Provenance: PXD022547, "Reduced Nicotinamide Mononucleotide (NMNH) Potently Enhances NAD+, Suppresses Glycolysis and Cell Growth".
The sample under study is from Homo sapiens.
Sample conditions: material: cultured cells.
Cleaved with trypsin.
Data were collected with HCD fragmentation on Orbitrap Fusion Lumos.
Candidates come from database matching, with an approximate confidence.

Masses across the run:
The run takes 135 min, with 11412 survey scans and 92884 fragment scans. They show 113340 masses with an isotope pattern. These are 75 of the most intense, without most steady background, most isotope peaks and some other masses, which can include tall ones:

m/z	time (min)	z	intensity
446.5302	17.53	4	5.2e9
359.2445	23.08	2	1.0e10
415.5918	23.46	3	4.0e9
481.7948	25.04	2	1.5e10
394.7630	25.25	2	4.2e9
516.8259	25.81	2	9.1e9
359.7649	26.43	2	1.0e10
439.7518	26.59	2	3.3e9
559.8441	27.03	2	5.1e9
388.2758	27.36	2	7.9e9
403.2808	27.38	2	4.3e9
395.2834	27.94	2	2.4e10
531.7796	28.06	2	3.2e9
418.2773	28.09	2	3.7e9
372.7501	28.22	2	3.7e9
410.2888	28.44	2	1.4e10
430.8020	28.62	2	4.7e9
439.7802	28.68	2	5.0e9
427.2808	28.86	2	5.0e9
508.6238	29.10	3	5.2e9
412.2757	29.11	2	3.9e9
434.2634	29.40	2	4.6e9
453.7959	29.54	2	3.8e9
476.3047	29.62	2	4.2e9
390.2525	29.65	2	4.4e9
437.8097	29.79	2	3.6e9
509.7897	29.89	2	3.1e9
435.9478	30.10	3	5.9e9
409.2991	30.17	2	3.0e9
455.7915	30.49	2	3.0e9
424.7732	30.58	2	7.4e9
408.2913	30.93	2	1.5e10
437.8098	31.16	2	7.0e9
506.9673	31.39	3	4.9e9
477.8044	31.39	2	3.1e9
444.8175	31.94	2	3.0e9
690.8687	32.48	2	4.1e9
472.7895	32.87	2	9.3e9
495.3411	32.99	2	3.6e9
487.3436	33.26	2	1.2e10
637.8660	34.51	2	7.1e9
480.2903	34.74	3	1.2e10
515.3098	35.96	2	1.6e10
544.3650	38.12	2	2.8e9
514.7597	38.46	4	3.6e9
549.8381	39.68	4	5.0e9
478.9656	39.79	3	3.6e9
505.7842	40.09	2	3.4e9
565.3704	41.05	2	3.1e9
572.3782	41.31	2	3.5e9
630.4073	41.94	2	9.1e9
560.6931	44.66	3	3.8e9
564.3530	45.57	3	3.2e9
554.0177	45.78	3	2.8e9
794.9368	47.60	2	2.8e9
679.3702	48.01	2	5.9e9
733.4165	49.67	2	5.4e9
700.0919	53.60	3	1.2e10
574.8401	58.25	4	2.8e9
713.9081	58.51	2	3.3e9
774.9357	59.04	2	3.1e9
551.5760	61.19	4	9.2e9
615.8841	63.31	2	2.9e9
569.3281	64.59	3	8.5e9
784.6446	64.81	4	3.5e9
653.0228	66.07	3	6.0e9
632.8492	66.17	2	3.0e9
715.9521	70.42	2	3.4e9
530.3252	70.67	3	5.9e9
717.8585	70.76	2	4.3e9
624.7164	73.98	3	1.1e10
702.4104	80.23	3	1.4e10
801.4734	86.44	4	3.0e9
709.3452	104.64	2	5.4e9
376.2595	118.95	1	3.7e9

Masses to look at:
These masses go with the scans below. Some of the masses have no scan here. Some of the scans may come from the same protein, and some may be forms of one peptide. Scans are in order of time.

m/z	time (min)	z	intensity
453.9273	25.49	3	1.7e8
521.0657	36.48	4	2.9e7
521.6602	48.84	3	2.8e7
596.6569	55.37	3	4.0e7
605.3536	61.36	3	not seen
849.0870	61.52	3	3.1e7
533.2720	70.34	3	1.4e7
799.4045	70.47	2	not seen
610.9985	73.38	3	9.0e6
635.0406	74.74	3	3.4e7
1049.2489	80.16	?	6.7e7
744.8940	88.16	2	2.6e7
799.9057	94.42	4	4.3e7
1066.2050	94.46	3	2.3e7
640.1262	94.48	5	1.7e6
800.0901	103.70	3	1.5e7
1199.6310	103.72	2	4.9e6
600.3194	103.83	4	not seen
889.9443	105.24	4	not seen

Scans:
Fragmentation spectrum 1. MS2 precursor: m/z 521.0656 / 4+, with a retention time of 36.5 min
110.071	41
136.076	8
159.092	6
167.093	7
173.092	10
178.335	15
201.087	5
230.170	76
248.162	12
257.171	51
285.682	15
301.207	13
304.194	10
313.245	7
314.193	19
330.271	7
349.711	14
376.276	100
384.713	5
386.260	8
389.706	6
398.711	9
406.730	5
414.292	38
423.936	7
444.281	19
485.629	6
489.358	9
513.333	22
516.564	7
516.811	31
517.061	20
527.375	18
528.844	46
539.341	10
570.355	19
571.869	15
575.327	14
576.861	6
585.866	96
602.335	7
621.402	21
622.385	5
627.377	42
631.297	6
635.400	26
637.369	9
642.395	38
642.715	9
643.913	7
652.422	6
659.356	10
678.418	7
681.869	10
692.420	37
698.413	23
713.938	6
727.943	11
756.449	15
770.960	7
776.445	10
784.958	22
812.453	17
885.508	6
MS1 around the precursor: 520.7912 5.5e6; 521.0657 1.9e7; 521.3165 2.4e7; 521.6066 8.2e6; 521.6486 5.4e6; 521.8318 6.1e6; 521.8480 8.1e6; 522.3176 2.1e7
Identified fragments:
376.276: y1 +K(+229.16)
513.333: y2 +H
257.171: y2++
570.355: y3 +G
285.682: y3++
627.377: y4 +G
314.193: y4++
698.413: y5 +A
349.711: y5++
812.453: y6 +N
406.730: y6++
301.207: b1 +(+229.16)-A
414.292: b2 +L
527.375: b3 +L
528.844: b6++ +DGK(+229.16)
585.866: b7++ +N
635.400: b8++ +V
692.420: b9++ +N
727.943: b10++ +A
756.449: b11++ +G
784.958: b12++ +G
576.861: b7-H2O++
776.445: b12-NH3++
516.564: prec-H2O++++
516.811: prec-NH3++++
110.071: immonium H
230.170: tag ion
517.061: prec-NH3++++ iso1
Best hit: (+229.16)-ALLDGK(+229.16)NVNAGGHK(+229.16) 99%

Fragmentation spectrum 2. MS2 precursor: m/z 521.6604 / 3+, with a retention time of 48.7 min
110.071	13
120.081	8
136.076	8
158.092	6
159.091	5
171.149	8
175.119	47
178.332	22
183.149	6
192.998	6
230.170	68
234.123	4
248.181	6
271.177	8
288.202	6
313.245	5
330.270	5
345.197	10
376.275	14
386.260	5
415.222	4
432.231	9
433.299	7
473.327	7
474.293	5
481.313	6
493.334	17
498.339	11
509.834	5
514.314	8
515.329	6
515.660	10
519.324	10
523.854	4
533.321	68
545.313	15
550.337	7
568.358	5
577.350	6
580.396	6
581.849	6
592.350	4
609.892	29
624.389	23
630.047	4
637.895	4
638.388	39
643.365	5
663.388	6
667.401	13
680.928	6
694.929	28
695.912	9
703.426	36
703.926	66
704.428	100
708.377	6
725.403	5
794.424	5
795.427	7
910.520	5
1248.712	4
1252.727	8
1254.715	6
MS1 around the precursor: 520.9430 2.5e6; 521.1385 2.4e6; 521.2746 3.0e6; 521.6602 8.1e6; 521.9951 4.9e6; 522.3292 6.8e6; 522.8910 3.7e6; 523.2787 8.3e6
Identified fragments:
175.119: y1 +R
288.202: y2 +L
498.339: y4 +PI
509.834: y6++ +YK(+229.16)
609.892: y8++ +SL
345.197: b1 +(+229.16)-D
432.231: b2 +S
545.313: b3 +L
708.377: b4 +Y
533.321: b5++ +K(+229.16)
581.849: b6++ +P
638.388: b7++ +I
694.929: b8++ +L
158.092: y1-NH3
271.177: y2-NH3
481.313: y4-NH3
515.660: prec-H2O+++
136.076: immonium Y
230.170: tag ion
Best hit: (+229.16)-DSLYK(+229.16)PILR 99%

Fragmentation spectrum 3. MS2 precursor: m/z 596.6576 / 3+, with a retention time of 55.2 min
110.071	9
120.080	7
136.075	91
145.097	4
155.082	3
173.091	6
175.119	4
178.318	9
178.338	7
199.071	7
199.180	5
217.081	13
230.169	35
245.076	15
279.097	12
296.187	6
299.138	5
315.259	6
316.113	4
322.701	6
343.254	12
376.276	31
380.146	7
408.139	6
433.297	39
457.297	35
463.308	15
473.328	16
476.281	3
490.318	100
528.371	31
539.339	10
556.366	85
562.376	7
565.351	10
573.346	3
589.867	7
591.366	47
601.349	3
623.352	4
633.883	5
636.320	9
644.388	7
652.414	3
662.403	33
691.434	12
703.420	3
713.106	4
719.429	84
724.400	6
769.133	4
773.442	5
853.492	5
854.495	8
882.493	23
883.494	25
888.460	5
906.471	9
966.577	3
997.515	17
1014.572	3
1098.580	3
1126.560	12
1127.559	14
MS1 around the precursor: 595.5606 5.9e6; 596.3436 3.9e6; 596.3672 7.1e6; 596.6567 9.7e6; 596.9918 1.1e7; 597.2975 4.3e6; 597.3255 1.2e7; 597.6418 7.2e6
Identified fragments:
376.276: y1 +K(+229.16)
433.297: y2 +G
490.318: y3 +G
591.366: y4 +T
296.187: y4++
662.403: y5 +A
906.471: y7 +N(+0.98)E
343.254: b1 +(+229.16)-I
457.297: b2 +N
556.366: b3 +V
719.429: b4 +Y
882.493: b5 +Y
997.515: b6 +N(+0.98)
1126.560: b7 +E
644.388: y5-H2O
322.701: y5-H2O++
773.442: y6-H2O
888.460: y7-H2O
539.339: b3-NH3
315.259: a1
528.371: a3
691.434: a4
854.495: a5
145.097: int. AT-CO
155.082: int. AT-H2O
173.091: int. AT
217.081: int. N(+0.98)E-CO
245.076: int. N(+0.98)E
279.097: int. YN(+0.98)
316.113: int. N(+0.98)EA
408.139: int. YN(+0.98)E
136.075: immonium Y
230.169: tag ion
883.494: b5 iso1
1127.559: b7 iso1
Best hit: (+229.16)-INVYYN(+0.98)EATGGK(+229.16) 99%

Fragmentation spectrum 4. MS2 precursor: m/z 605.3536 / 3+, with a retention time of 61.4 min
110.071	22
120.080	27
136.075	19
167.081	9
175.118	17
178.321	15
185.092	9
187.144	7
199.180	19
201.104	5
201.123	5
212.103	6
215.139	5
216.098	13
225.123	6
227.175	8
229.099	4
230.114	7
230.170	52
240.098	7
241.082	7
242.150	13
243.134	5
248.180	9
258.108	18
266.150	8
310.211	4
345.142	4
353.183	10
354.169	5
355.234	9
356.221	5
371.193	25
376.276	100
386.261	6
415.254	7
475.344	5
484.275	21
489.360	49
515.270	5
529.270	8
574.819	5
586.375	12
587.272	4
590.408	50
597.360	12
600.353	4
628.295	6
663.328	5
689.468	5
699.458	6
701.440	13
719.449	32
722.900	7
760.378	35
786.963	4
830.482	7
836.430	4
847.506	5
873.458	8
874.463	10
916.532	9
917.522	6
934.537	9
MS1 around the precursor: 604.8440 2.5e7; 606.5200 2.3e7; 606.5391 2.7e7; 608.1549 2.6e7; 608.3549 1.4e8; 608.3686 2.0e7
Identified fragments:
376.276: y1 +K(+229.16)
489.360: y2 +L
590.408: y3 +T
719.449: y4 +E
847.506: y5 +Q
934.537: y6 +S
227.175: b2 +IL
355.234: b3 +Q
484.275: b4 +E
597.360: b5 +L
701.440: y4-H2O
830.482: y5-NH3
415.254: y5-H2O++
916.532: y6-H2O
917.522: y6-NH3
199.180: a2
167.081: int. PS-H2O
185.092: int. PS
187.144: int. TL-CO
215.139: int. TL
216.098: int. SQ
225.123: int. EL-H2O
230.114: int. QE-CO
240.098: int. QE-H2O
242.150: int. LQ
243.134: int. EL
258.108: int. QE
345.142: int. SQE
353.183: int. LQE-H2O
371.193: int. LQE
628.295: int. PSVSQE
230.170: tag ion
Best hit: ILQELPSVSQETLK(+229.16) 99%

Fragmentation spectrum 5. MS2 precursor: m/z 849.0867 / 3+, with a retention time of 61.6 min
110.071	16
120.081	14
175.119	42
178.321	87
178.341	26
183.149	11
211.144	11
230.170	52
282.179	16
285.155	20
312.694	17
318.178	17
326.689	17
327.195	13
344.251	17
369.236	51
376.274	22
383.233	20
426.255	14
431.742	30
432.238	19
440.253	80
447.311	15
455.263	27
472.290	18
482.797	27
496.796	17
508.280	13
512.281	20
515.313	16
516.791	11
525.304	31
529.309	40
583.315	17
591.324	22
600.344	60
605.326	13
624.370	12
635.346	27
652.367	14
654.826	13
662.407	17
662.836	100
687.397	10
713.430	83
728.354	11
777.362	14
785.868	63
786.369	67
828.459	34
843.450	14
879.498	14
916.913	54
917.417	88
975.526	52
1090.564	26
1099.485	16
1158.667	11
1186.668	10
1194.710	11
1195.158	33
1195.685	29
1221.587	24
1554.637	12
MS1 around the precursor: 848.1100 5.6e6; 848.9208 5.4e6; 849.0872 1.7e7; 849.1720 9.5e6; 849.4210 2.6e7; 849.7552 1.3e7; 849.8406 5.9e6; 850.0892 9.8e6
Identified fragments:
175.119: y1 +R
472.290: y4 +PSI
529.309: y5 +G
600.344: y6 +A
713.430: y7 +I
828.459: y8 +D
975.526: y9 +F
1090.564: y10 +D
1221.587: y11 +M
515.313: b2 +(+229.16)-RE
652.367: b3 +H
326.689: b3++
383.233: b4++ +I
879.498: b5 +N
440.253: b5++
496.796: b6++ +L
525.304: b7++ +G
605.326: b8++ +C(+57.02)
662.836: b9++ +D
728.354: b10++ +M
785.868: b11++ +D
916.913: b13++ +FD
455.263: y4-NH3
512.281: y5-NH3
583.315: y6-NH3
635.346: b3-NH3
318.178: b3-NH3++
431.742: b5-NH3++
516.791: b7-NH3++
777.362: b11-NH3++
624.370: a3
285.155: int. NLG
110.071: immonium H
120.081: immonium F
230.170: tag ion
786.369: b11++ iso1
917.417: b13++ iso1
Best hit: (+229.16)-REHINLGC(+57.02)DMDFDIAGPSIR 99%

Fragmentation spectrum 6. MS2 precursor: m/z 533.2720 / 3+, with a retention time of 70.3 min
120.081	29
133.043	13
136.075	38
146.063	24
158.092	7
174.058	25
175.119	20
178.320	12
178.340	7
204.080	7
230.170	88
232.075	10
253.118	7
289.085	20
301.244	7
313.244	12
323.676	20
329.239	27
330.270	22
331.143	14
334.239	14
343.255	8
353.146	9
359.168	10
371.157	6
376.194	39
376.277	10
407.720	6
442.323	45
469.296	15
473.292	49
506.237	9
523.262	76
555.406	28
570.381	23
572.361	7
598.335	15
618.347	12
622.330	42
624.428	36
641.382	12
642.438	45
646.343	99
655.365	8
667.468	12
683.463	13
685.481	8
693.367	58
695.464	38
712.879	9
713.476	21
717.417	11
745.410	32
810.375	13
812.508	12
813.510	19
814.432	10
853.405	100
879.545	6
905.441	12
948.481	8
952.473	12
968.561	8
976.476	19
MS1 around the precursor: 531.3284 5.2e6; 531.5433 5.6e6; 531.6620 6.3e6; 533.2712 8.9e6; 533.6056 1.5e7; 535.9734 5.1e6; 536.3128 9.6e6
Identified fragments:
175.119: y1 +R
376.194: y4 +GGS
523.262: y5 +F
622.330: y6 +V
693.367: y7 +A
853.405: y8 +C(+57.02)
952.473: y9 +V
655.365: y10++ +K(+229.16)
712.879: y11++ +D
174.058: b1 +(+42.01)-M
289.085: b2 +D
646.343: b3 +K(+229.16)
323.676: b3++
745.410: b4 +V
905.441: b5 +C(+57.02)
976.476: b6 +A
158.092: y1-NH3
359.168: y4-NH3
506.237: y5-NH3
146.063: a1
618.347: a3
717.417: a4
948.481: a6
204.080: int. C(+57.02)A-CO
232.075: int. C(+57.02)A
331.143: int. VC(+57.02)A
473.292: int. DK(+229.16)
572.361: int. DK(+229.16)V
120.081: immonium F
133.043: immonium C(cam)
230.170: tag ion
Best hit: (+42.01)-MDK(+229.16)VC(+57.02)AVFGGSR 99%

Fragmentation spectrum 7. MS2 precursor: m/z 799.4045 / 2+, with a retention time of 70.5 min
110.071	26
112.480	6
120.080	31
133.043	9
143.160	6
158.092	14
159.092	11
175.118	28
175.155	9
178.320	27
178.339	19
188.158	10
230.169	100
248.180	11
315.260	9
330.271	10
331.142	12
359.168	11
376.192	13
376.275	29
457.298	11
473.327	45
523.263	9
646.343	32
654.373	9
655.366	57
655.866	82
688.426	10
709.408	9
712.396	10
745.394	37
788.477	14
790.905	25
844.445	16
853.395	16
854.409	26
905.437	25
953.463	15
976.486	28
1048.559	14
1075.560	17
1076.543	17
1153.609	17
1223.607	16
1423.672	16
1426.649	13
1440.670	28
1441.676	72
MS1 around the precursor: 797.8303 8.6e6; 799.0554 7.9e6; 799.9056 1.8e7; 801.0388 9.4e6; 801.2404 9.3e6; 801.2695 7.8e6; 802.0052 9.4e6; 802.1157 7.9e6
The same neutral mass as scan 6, in a different charge state and at about the same time. Shared peaks include that scan's b3, b5, b6, y1, y4, y5, y8 and y10++.
Identified fragments:
175.118: y1 +R
376.192: y4 +GGS
523.263: y5 +F
853.395: y8 +C(+57.02)AV
655.366: y10++ +K(+229.16)V
646.343: b3 +(+42.01)-MDK(+229.16)
905.437: b5 +VC(+57.02)
976.486: b6 +A
1075.560: b7 +V
1423.672: b11
158.092: y1-NH3
359.168: y4-NH3
790.905: prec-NH3++
331.142: int. VC(+57.02)A
120.080: immonium F
133.043: immonium C(cam)
230.169: tag ion
655.866: y10++ iso1
Best hit: (+42.01)-MDK(+229.16)VC(+57.02)AVFGGSR 99%

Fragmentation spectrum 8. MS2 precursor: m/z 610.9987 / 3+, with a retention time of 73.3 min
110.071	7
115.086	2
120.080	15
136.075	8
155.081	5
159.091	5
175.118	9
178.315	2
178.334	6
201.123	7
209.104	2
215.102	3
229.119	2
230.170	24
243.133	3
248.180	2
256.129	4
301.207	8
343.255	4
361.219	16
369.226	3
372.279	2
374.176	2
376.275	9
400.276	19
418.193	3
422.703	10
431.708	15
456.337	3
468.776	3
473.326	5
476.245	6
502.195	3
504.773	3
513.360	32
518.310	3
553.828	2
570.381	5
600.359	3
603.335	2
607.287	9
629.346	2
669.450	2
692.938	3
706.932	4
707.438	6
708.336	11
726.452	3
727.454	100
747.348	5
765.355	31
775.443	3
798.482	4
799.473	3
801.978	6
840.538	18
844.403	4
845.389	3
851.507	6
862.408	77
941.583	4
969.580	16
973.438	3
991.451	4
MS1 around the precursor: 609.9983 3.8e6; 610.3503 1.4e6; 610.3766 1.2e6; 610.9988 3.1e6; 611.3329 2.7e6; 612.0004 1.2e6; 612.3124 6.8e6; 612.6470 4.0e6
Identified fragments:
175.118: y1 +R
361.219: y3 +SV
476.245: y4 +D
607.287: y5 +M
708.336: y6 +T
765.355: y7 +G
862.408: y8 +P
431.708: y8++
991.451: y9 +E
301.207: b1 +(+229.16)-A
400.276: b2 +V
513.360: b3 +L
727.454: b5 +VD
840.538: b6 +L
969.580: b7 +E
747.348: y7-H2O
374.176: y7-H2O++
844.403: y8-H2O
845.389: y8-NH3
422.703: y8-H2O++
973.438: y9-H2O
372.279: a2
941.583: a7
155.081: int. PG
201.123: int. DL-CO
215.102: int. VD
229.119: int. DL
243.133: int. LE
256.129: int. PGT
502.195: int. PGTMD
230.170: tag ion
Best hit: (+229.16)-AVLVDLEPGTMDSVR 99%

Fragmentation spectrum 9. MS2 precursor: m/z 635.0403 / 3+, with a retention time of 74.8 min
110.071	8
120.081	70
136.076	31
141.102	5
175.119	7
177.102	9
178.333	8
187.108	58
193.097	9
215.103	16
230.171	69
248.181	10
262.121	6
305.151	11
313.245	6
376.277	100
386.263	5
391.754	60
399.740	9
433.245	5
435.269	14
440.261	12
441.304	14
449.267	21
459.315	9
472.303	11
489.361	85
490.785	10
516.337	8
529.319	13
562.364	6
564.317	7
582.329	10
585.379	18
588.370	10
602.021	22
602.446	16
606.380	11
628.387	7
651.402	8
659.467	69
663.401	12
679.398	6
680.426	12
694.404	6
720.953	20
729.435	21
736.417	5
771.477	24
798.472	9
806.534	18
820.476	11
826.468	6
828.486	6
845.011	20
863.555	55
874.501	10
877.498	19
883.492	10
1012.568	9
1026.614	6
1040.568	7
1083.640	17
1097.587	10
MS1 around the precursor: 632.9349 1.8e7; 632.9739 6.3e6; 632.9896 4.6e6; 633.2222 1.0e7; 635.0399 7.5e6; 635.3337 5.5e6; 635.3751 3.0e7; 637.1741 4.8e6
Identified fragments:
376.277: y1 +K(+229.16)
489.361: y2 +I
602.446: y3 +L
659.467: y4 +G
806.534: y5 +F
863.555: y6 +G
1026.614: y7 +Y
1083.640: y8 +G
720.953: y9++ +K(+229.16)
771.477: y10++ +T
845.011: y11++ +F
215.103: b2 +DV
820.476: b5 +FTK(+229.16)
877.498: b6 +G
1040.568: b7 +Y
1097.587: b8 +G
187.108: a2
1012.568: a7
262.121: int. GFG
441.304: int. TK(+229.16)-H2O
459.315: int. TK(+229.16)
516.337: int. TK(+229.16)G
588.370: int. FTK(+229.16)-H2O
606.380: int. FTK(+229.16)
663.401: int. FTK(+229.16)G
679.398: int. TK(+229.16)GY
120.081: immonium F
136.076: immonium Y
230.171: tag ion
Best hit: DVFTK(+229.16)GYGFGLIK(+229.16) 99%

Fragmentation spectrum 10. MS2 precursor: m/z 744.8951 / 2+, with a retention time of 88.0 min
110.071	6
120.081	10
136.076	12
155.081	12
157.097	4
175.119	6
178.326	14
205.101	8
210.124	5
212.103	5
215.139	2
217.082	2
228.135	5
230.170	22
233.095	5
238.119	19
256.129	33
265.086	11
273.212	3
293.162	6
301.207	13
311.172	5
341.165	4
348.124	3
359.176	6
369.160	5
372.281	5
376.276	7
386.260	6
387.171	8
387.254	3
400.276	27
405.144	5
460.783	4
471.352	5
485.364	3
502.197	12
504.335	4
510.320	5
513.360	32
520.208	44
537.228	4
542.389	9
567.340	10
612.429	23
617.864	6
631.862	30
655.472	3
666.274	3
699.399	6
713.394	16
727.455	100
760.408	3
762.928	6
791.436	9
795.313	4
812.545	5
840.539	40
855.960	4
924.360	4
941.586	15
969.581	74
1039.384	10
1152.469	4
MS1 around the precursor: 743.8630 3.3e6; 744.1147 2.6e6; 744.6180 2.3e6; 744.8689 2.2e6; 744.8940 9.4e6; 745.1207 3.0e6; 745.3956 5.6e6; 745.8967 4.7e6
Compared with scan 8, this peptide measures about 342.20 Da lighter. Recurring here: that scan's b1, b2, b3, b5, b6 and b7. Moved by the same mass: scan 8's y5 to 265.086 (y2 here), y8 to 520.208 (y5 here).
Identified fragments:
265.086: y2 +MD
520.208: y5 +PGT
301.207: b1 +(+229.16)-A
400.276: b2 +V
513.360: b3 +L
612.429: b4 +V
727.455: b5 +D
840.539: b6 +L
969.581: b7 +E
348.124: y3-H2O
405.144: y4-H2O
502.197: y5-H2O
273.212: a1
372.281: a2
485.364: a3
812.545: a6
941.586: a7
155.081: int. PG
205.101: int. TM-CO
233.095: int. TM
238.119: int. PGT-H2O
256.129: int. PGT
387.171: int. PGTM
230.170: tag ion
Best hit: (+229.16)-AVLVDLEPGTMD 99%

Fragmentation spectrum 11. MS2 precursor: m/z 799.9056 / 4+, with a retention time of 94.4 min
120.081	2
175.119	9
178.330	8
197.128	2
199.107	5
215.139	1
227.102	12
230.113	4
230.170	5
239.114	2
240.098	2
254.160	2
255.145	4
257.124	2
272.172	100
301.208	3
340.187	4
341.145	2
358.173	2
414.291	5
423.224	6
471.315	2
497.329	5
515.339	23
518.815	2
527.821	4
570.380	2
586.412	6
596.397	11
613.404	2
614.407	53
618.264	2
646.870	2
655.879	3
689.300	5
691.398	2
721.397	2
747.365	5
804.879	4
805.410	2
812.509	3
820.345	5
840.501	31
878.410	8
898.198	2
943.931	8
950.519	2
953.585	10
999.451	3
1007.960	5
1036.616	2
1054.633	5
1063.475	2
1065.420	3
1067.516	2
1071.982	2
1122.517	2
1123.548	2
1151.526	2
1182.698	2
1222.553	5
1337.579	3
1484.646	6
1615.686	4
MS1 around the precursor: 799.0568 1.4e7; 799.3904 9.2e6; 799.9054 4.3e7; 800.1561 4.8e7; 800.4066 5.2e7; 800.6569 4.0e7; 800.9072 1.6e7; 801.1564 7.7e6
Identified fragments:
175.119: y1 +R
272.172: y2 +P
618.264: y5 +AC(+57.02)D
689.300: y6 +A
820.345: y7 +M
1065.420: y9 +NM
747.365: y11++ +AK(+229.16)
804.879: y12++ +D
878.410: y13++ +F
943.931: y14++ +M
1007.960: y15++ +Q
1071.982: y16++ +Q
1122.517: y17++ +T
301.208: b1 +(+229.16)-A
414.291: b2 +L
515.339: b3 +T
614.407: b4 +V
840.501: b6 +PE
953.585: b7 +L
1054.633: b8 +T
1182.698: b9 +Q
254.160: y2-H2O
255.145: y2-NH3
999.451: y15-NH3++
1063.475: y16-NH3++
497.329: b3-H2O
596.397: b4-H2O
1036.616: b8-H2O
586.412: a4
812.509: a6
197.128: int. VP
199.107: int. PE-CO
215.139: int. LT
227.102: int. PE
230.113: int. TQ
257.124: int. QQ
340.187: int. PEL
358.173: int. TQQ
691.398: int. FDAK(+229.16)
120.081: immonium F
230.170: tag ion
Best hit: (+229.16)-ALTVPELTQQMFDAK(+229.16)NMMAAC(+57.02)DPR 99%

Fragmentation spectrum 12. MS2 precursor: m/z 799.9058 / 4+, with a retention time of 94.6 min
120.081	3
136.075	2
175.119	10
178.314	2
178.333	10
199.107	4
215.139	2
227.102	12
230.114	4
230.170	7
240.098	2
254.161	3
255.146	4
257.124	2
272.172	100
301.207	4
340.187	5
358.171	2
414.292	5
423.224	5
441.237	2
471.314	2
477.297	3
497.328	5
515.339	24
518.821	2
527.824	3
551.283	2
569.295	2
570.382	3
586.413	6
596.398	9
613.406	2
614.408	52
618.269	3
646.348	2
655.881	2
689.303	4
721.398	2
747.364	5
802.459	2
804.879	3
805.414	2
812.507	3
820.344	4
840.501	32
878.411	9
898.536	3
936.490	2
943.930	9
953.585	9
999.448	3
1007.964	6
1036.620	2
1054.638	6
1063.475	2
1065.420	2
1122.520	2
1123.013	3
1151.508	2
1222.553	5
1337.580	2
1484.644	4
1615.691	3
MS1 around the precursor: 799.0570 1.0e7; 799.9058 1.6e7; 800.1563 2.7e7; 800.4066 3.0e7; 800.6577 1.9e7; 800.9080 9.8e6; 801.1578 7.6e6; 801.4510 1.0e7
Same precursor as scan 11 and at about the same time. Shared peaks include scan 11's y7, y9, y11++, y12++, y13++, y14++, y15++ and y17++.
Identified fragments:
175.119: y1 +R
272.172: y2 +P
618.269: y5 +AC(+57.02)D
689.303: y6 +A
820.344: y7 +M
1065.420: y9 +NM
747.364: y11++ +AK(+229.16)
804.879: y12++ +D
878.411: y13++ +F
943.930: y14++ +M
1007.964: y15++ +Q
1122.520: y17++ +TQ
301.207: b1 +(+229.16)-A
414.292: b2 +L
515.339: b3 +T
614.408: b4 +V
840.501: b6 +PE
953.585: b7 +L
1054.638: b8 +T
254.161: y2-H2O
255.146: y2-NH3
999.448: y15-NH3++
1063.475: y16-NH3++
497.328: b3-H2O
596.398: b4-H2O
1036.620: b8-H2O
586.413: a4
812.507: a6
199.107: int. PE-CO
215.139: int. LT
227.102: int. PE
230.114: int. TQ
257.124: int. QQ
340.187: int. PEL
358.171: int. TQQ
441.237: int. PELT
569.295: int. PELTQ
120.081: immonium F
230.170: tag ion
1123.013: y17++ iso1
Best hit: (+229.16)-ALTVPELTQQMFDAK(+229.16)NMMAAC(+57.02)DPR 99%

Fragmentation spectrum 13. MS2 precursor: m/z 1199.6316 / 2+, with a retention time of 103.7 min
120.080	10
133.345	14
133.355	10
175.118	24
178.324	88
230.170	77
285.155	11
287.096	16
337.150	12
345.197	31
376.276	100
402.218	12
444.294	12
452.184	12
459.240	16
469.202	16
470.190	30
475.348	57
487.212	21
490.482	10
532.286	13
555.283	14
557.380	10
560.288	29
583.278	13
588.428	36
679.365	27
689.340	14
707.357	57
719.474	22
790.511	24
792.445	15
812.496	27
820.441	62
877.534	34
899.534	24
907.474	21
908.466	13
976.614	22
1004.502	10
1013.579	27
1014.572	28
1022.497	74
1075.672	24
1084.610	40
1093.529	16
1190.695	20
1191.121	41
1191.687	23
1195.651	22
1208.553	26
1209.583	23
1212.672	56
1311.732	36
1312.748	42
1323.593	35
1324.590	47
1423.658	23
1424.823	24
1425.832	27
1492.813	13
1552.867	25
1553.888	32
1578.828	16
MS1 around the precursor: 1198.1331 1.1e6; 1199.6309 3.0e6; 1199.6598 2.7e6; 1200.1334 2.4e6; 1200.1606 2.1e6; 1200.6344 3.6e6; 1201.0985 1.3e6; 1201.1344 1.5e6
Identified fragments:
376.276: y1 +K(+229.16)
475.348: y2 +V
588.428: y3 +I
719.474: y4 +M
790.511: y5 +A
877.534: y6 +S
976.614: y7 +V
1075.672: y8 +V
1190.695: y9 +D
1578.828: y13
345.197: b1 +(+229.16)-D
402.218: b2 +G
459.240: b3 +G
560.288: b4 +T
707.357: b5 +F
820.441: b6 +I
907.474: b7 +S
1022.497: b8 +D
1093.529: b9 +A
1208.553: b10 +D
1323.593: b11 +D
689.340: b5-H2O
1004.502: b8-H2O
679.365: a5
792.445: a6
1191.121: prec-NH3++
120.080: immonium F
230.170: tag ion
1324.590: b11 iso1
Best hit: (+229.16)-DGGTFISDADDVVSAMIVK(+229.16) 99%

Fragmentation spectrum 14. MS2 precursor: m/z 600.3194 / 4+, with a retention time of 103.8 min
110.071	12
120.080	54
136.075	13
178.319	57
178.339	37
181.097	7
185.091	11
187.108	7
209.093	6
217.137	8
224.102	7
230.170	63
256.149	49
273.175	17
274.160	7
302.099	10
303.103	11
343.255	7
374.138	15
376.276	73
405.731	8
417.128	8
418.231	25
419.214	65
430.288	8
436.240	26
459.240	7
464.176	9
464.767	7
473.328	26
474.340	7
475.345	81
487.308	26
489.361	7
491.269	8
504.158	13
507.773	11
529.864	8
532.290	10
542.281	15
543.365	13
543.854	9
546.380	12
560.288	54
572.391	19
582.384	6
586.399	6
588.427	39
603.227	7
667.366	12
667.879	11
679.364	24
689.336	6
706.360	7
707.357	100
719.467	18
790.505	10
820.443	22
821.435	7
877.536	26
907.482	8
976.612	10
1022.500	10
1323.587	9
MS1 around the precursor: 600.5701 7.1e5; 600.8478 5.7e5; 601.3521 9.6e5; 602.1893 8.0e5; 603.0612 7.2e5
The same neutral mass as scan 13, in a different charge state and at about the same time. Recurring here: that scan's b11, y1, y2, y3, y4, y5, y6 and y7.
Identified fragments:
376.276: y1 +K(+229.16)
475.345: y2 +V
588.427: y3 +I
719.467: y4 +M
790.505: y5 +A
877.536: y6 +S
976.612: y7 +V
459.240: b3 +(+229.16)-DGG
560.288: b4 +T
707.357: b5 +F
820.443: b6 +I
907.482: b7 +S
1022.500: b8 +D
1323.587: b11 +ADD
542.281: b4-H2O
532.290: a4
679.364: a5
187.108: int. VS
302.099: int. DAD
417.128: int. DADD
120.080: immonium F
230.170: tag ion
Best hit: (+229.16)-DGGTFISDADDVVSAMIVK(+229.16) 99%

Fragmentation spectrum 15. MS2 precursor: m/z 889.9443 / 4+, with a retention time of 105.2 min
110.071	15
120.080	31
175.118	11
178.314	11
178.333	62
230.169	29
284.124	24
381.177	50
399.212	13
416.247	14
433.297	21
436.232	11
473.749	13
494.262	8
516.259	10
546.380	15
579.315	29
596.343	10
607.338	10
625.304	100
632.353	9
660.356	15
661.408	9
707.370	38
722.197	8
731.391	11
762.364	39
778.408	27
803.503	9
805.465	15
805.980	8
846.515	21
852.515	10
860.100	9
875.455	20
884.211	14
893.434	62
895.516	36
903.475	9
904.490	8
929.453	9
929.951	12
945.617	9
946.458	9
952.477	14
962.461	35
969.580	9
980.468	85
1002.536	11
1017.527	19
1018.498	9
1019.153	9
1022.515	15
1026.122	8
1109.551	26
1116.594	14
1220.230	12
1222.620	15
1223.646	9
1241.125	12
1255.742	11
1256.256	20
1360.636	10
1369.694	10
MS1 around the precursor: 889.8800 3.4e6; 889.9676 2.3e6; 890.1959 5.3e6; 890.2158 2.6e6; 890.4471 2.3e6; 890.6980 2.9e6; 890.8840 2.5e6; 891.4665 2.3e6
Identified fragments:
175.118: y1 +R
399.212: y3 +HS
625.304: y5 +PE
762.364: y6 +H
875.455: y7 +L
1022.515: y8 +F
1109.551: y9 +S
1222.620: y10 +L
1369.694: y11 +F
929.453: y15++
416.247: b1 +(+229.16)-W
579.315: b2 +Y
707.370: b3 +Q
778.408: b4 +A
893.434: b5 +D
980.468: b6 +S
1360.636: b10
962.461: b6-H2O
952.477: a6
284.124: int. PAD
381.177: int. PPAD
494.262: int. PPADL
110.071: immonium H
120.080: immonium F
230.169: tag ion
929.951: y15++ iso1
Best hit: (+229.16)-WYQADSPPADLLLTEEEFLSFLHPEHSR 99%

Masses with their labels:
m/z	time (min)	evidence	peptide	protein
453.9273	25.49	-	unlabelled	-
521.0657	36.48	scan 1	(+229.16)-ALLDGK(+229.16)NVNAGGHK(+229.16)	VDAC1
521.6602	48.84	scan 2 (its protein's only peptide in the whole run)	(+229.16)-DSLYK(+229.16)PILR	BMS1 (rests on one peptide)
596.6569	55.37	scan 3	(+229.16)-INVYYN(+0.98)EATGGK(+229.16)	TUBB4B
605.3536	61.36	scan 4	ILQELPSVSQETLK(+229.16)	IWS1
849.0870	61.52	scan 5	(+229.16)-REHINLGC(+57.02)DMDFDIAGPSIR	VDAC1
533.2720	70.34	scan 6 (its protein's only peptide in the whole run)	(+42.01)-MDK(+229.16)VC(+57.02)AVFGGSR	CBR4 (rests on one peptide)
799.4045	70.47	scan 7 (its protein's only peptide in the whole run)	(+42.01)-MDK(+229.16)VC(+57.02)AVFGGSR	CBR4 (rests on one peptide)
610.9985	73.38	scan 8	(+229.16)-AVLVDLEPGTMDSVR	TUBB4B (or a close relative)
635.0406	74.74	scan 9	DVFTK(+229.16)GYGFGLIK(+229.16)	VDAC1
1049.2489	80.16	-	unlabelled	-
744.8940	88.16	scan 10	(+229.16)-AVLVDLEPGTMD	TUBB4B (or a close relative)
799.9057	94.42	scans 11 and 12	(+229.16)-ALTVPELTQQMFDAK(+229.16)NMMAAC(+57.02)DPR	TUBB4B (or a close relative)
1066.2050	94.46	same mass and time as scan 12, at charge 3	(+229.16)-ALTVPELTQQMFDAK(+229.16)NMMAAC(+57.02)DPR	TUBB4B (or a close relative)
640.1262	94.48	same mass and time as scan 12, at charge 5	(+229.16)-ALTVPELTQQMFDAK(+229.16)NMMAAC(+57.02)DPR	TUBB4B (or a close relative)
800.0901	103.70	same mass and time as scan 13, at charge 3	(+229.16)-DGGTFISDADDVVSAMIVK(+229.16)	IWS1
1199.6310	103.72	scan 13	(+229.16)-DGGTFISDADDVVSAMIVK(+229.16)	IWS1
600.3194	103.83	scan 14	(+229.16)-DGGTFISDADDVVSAMIVK(+229.16)	IWS1
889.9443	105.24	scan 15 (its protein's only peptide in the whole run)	(+229.16)-WYQADSPPADLLLTEEEFLSFLHPEHSR	SDF4 (rests on one peptide)

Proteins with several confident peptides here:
- Scans 1, 5 and 9: 3 peptides of Non-selective voltage-gated ion channel VDAC1 (VDAC1, P21796). These scans cover residues 16-28, 120-139 and 261-274 of its 283 residues.
- Scans 3, 8, 10, 11 and 12: 4 peptides of Tubulin beta-4B chain (TUBB4B, P68371). These scans cover residues 47-58, 63-77 and 283-306 of its 445 residues. 3 of the peptides could also come from a close relative.
- Scans 4, 13 and 14: 2 peptides of Protein IWS1 homolog (IWS1, Q96ST2). These scans cover residues 548-566 and 640-653 of its 819 residues.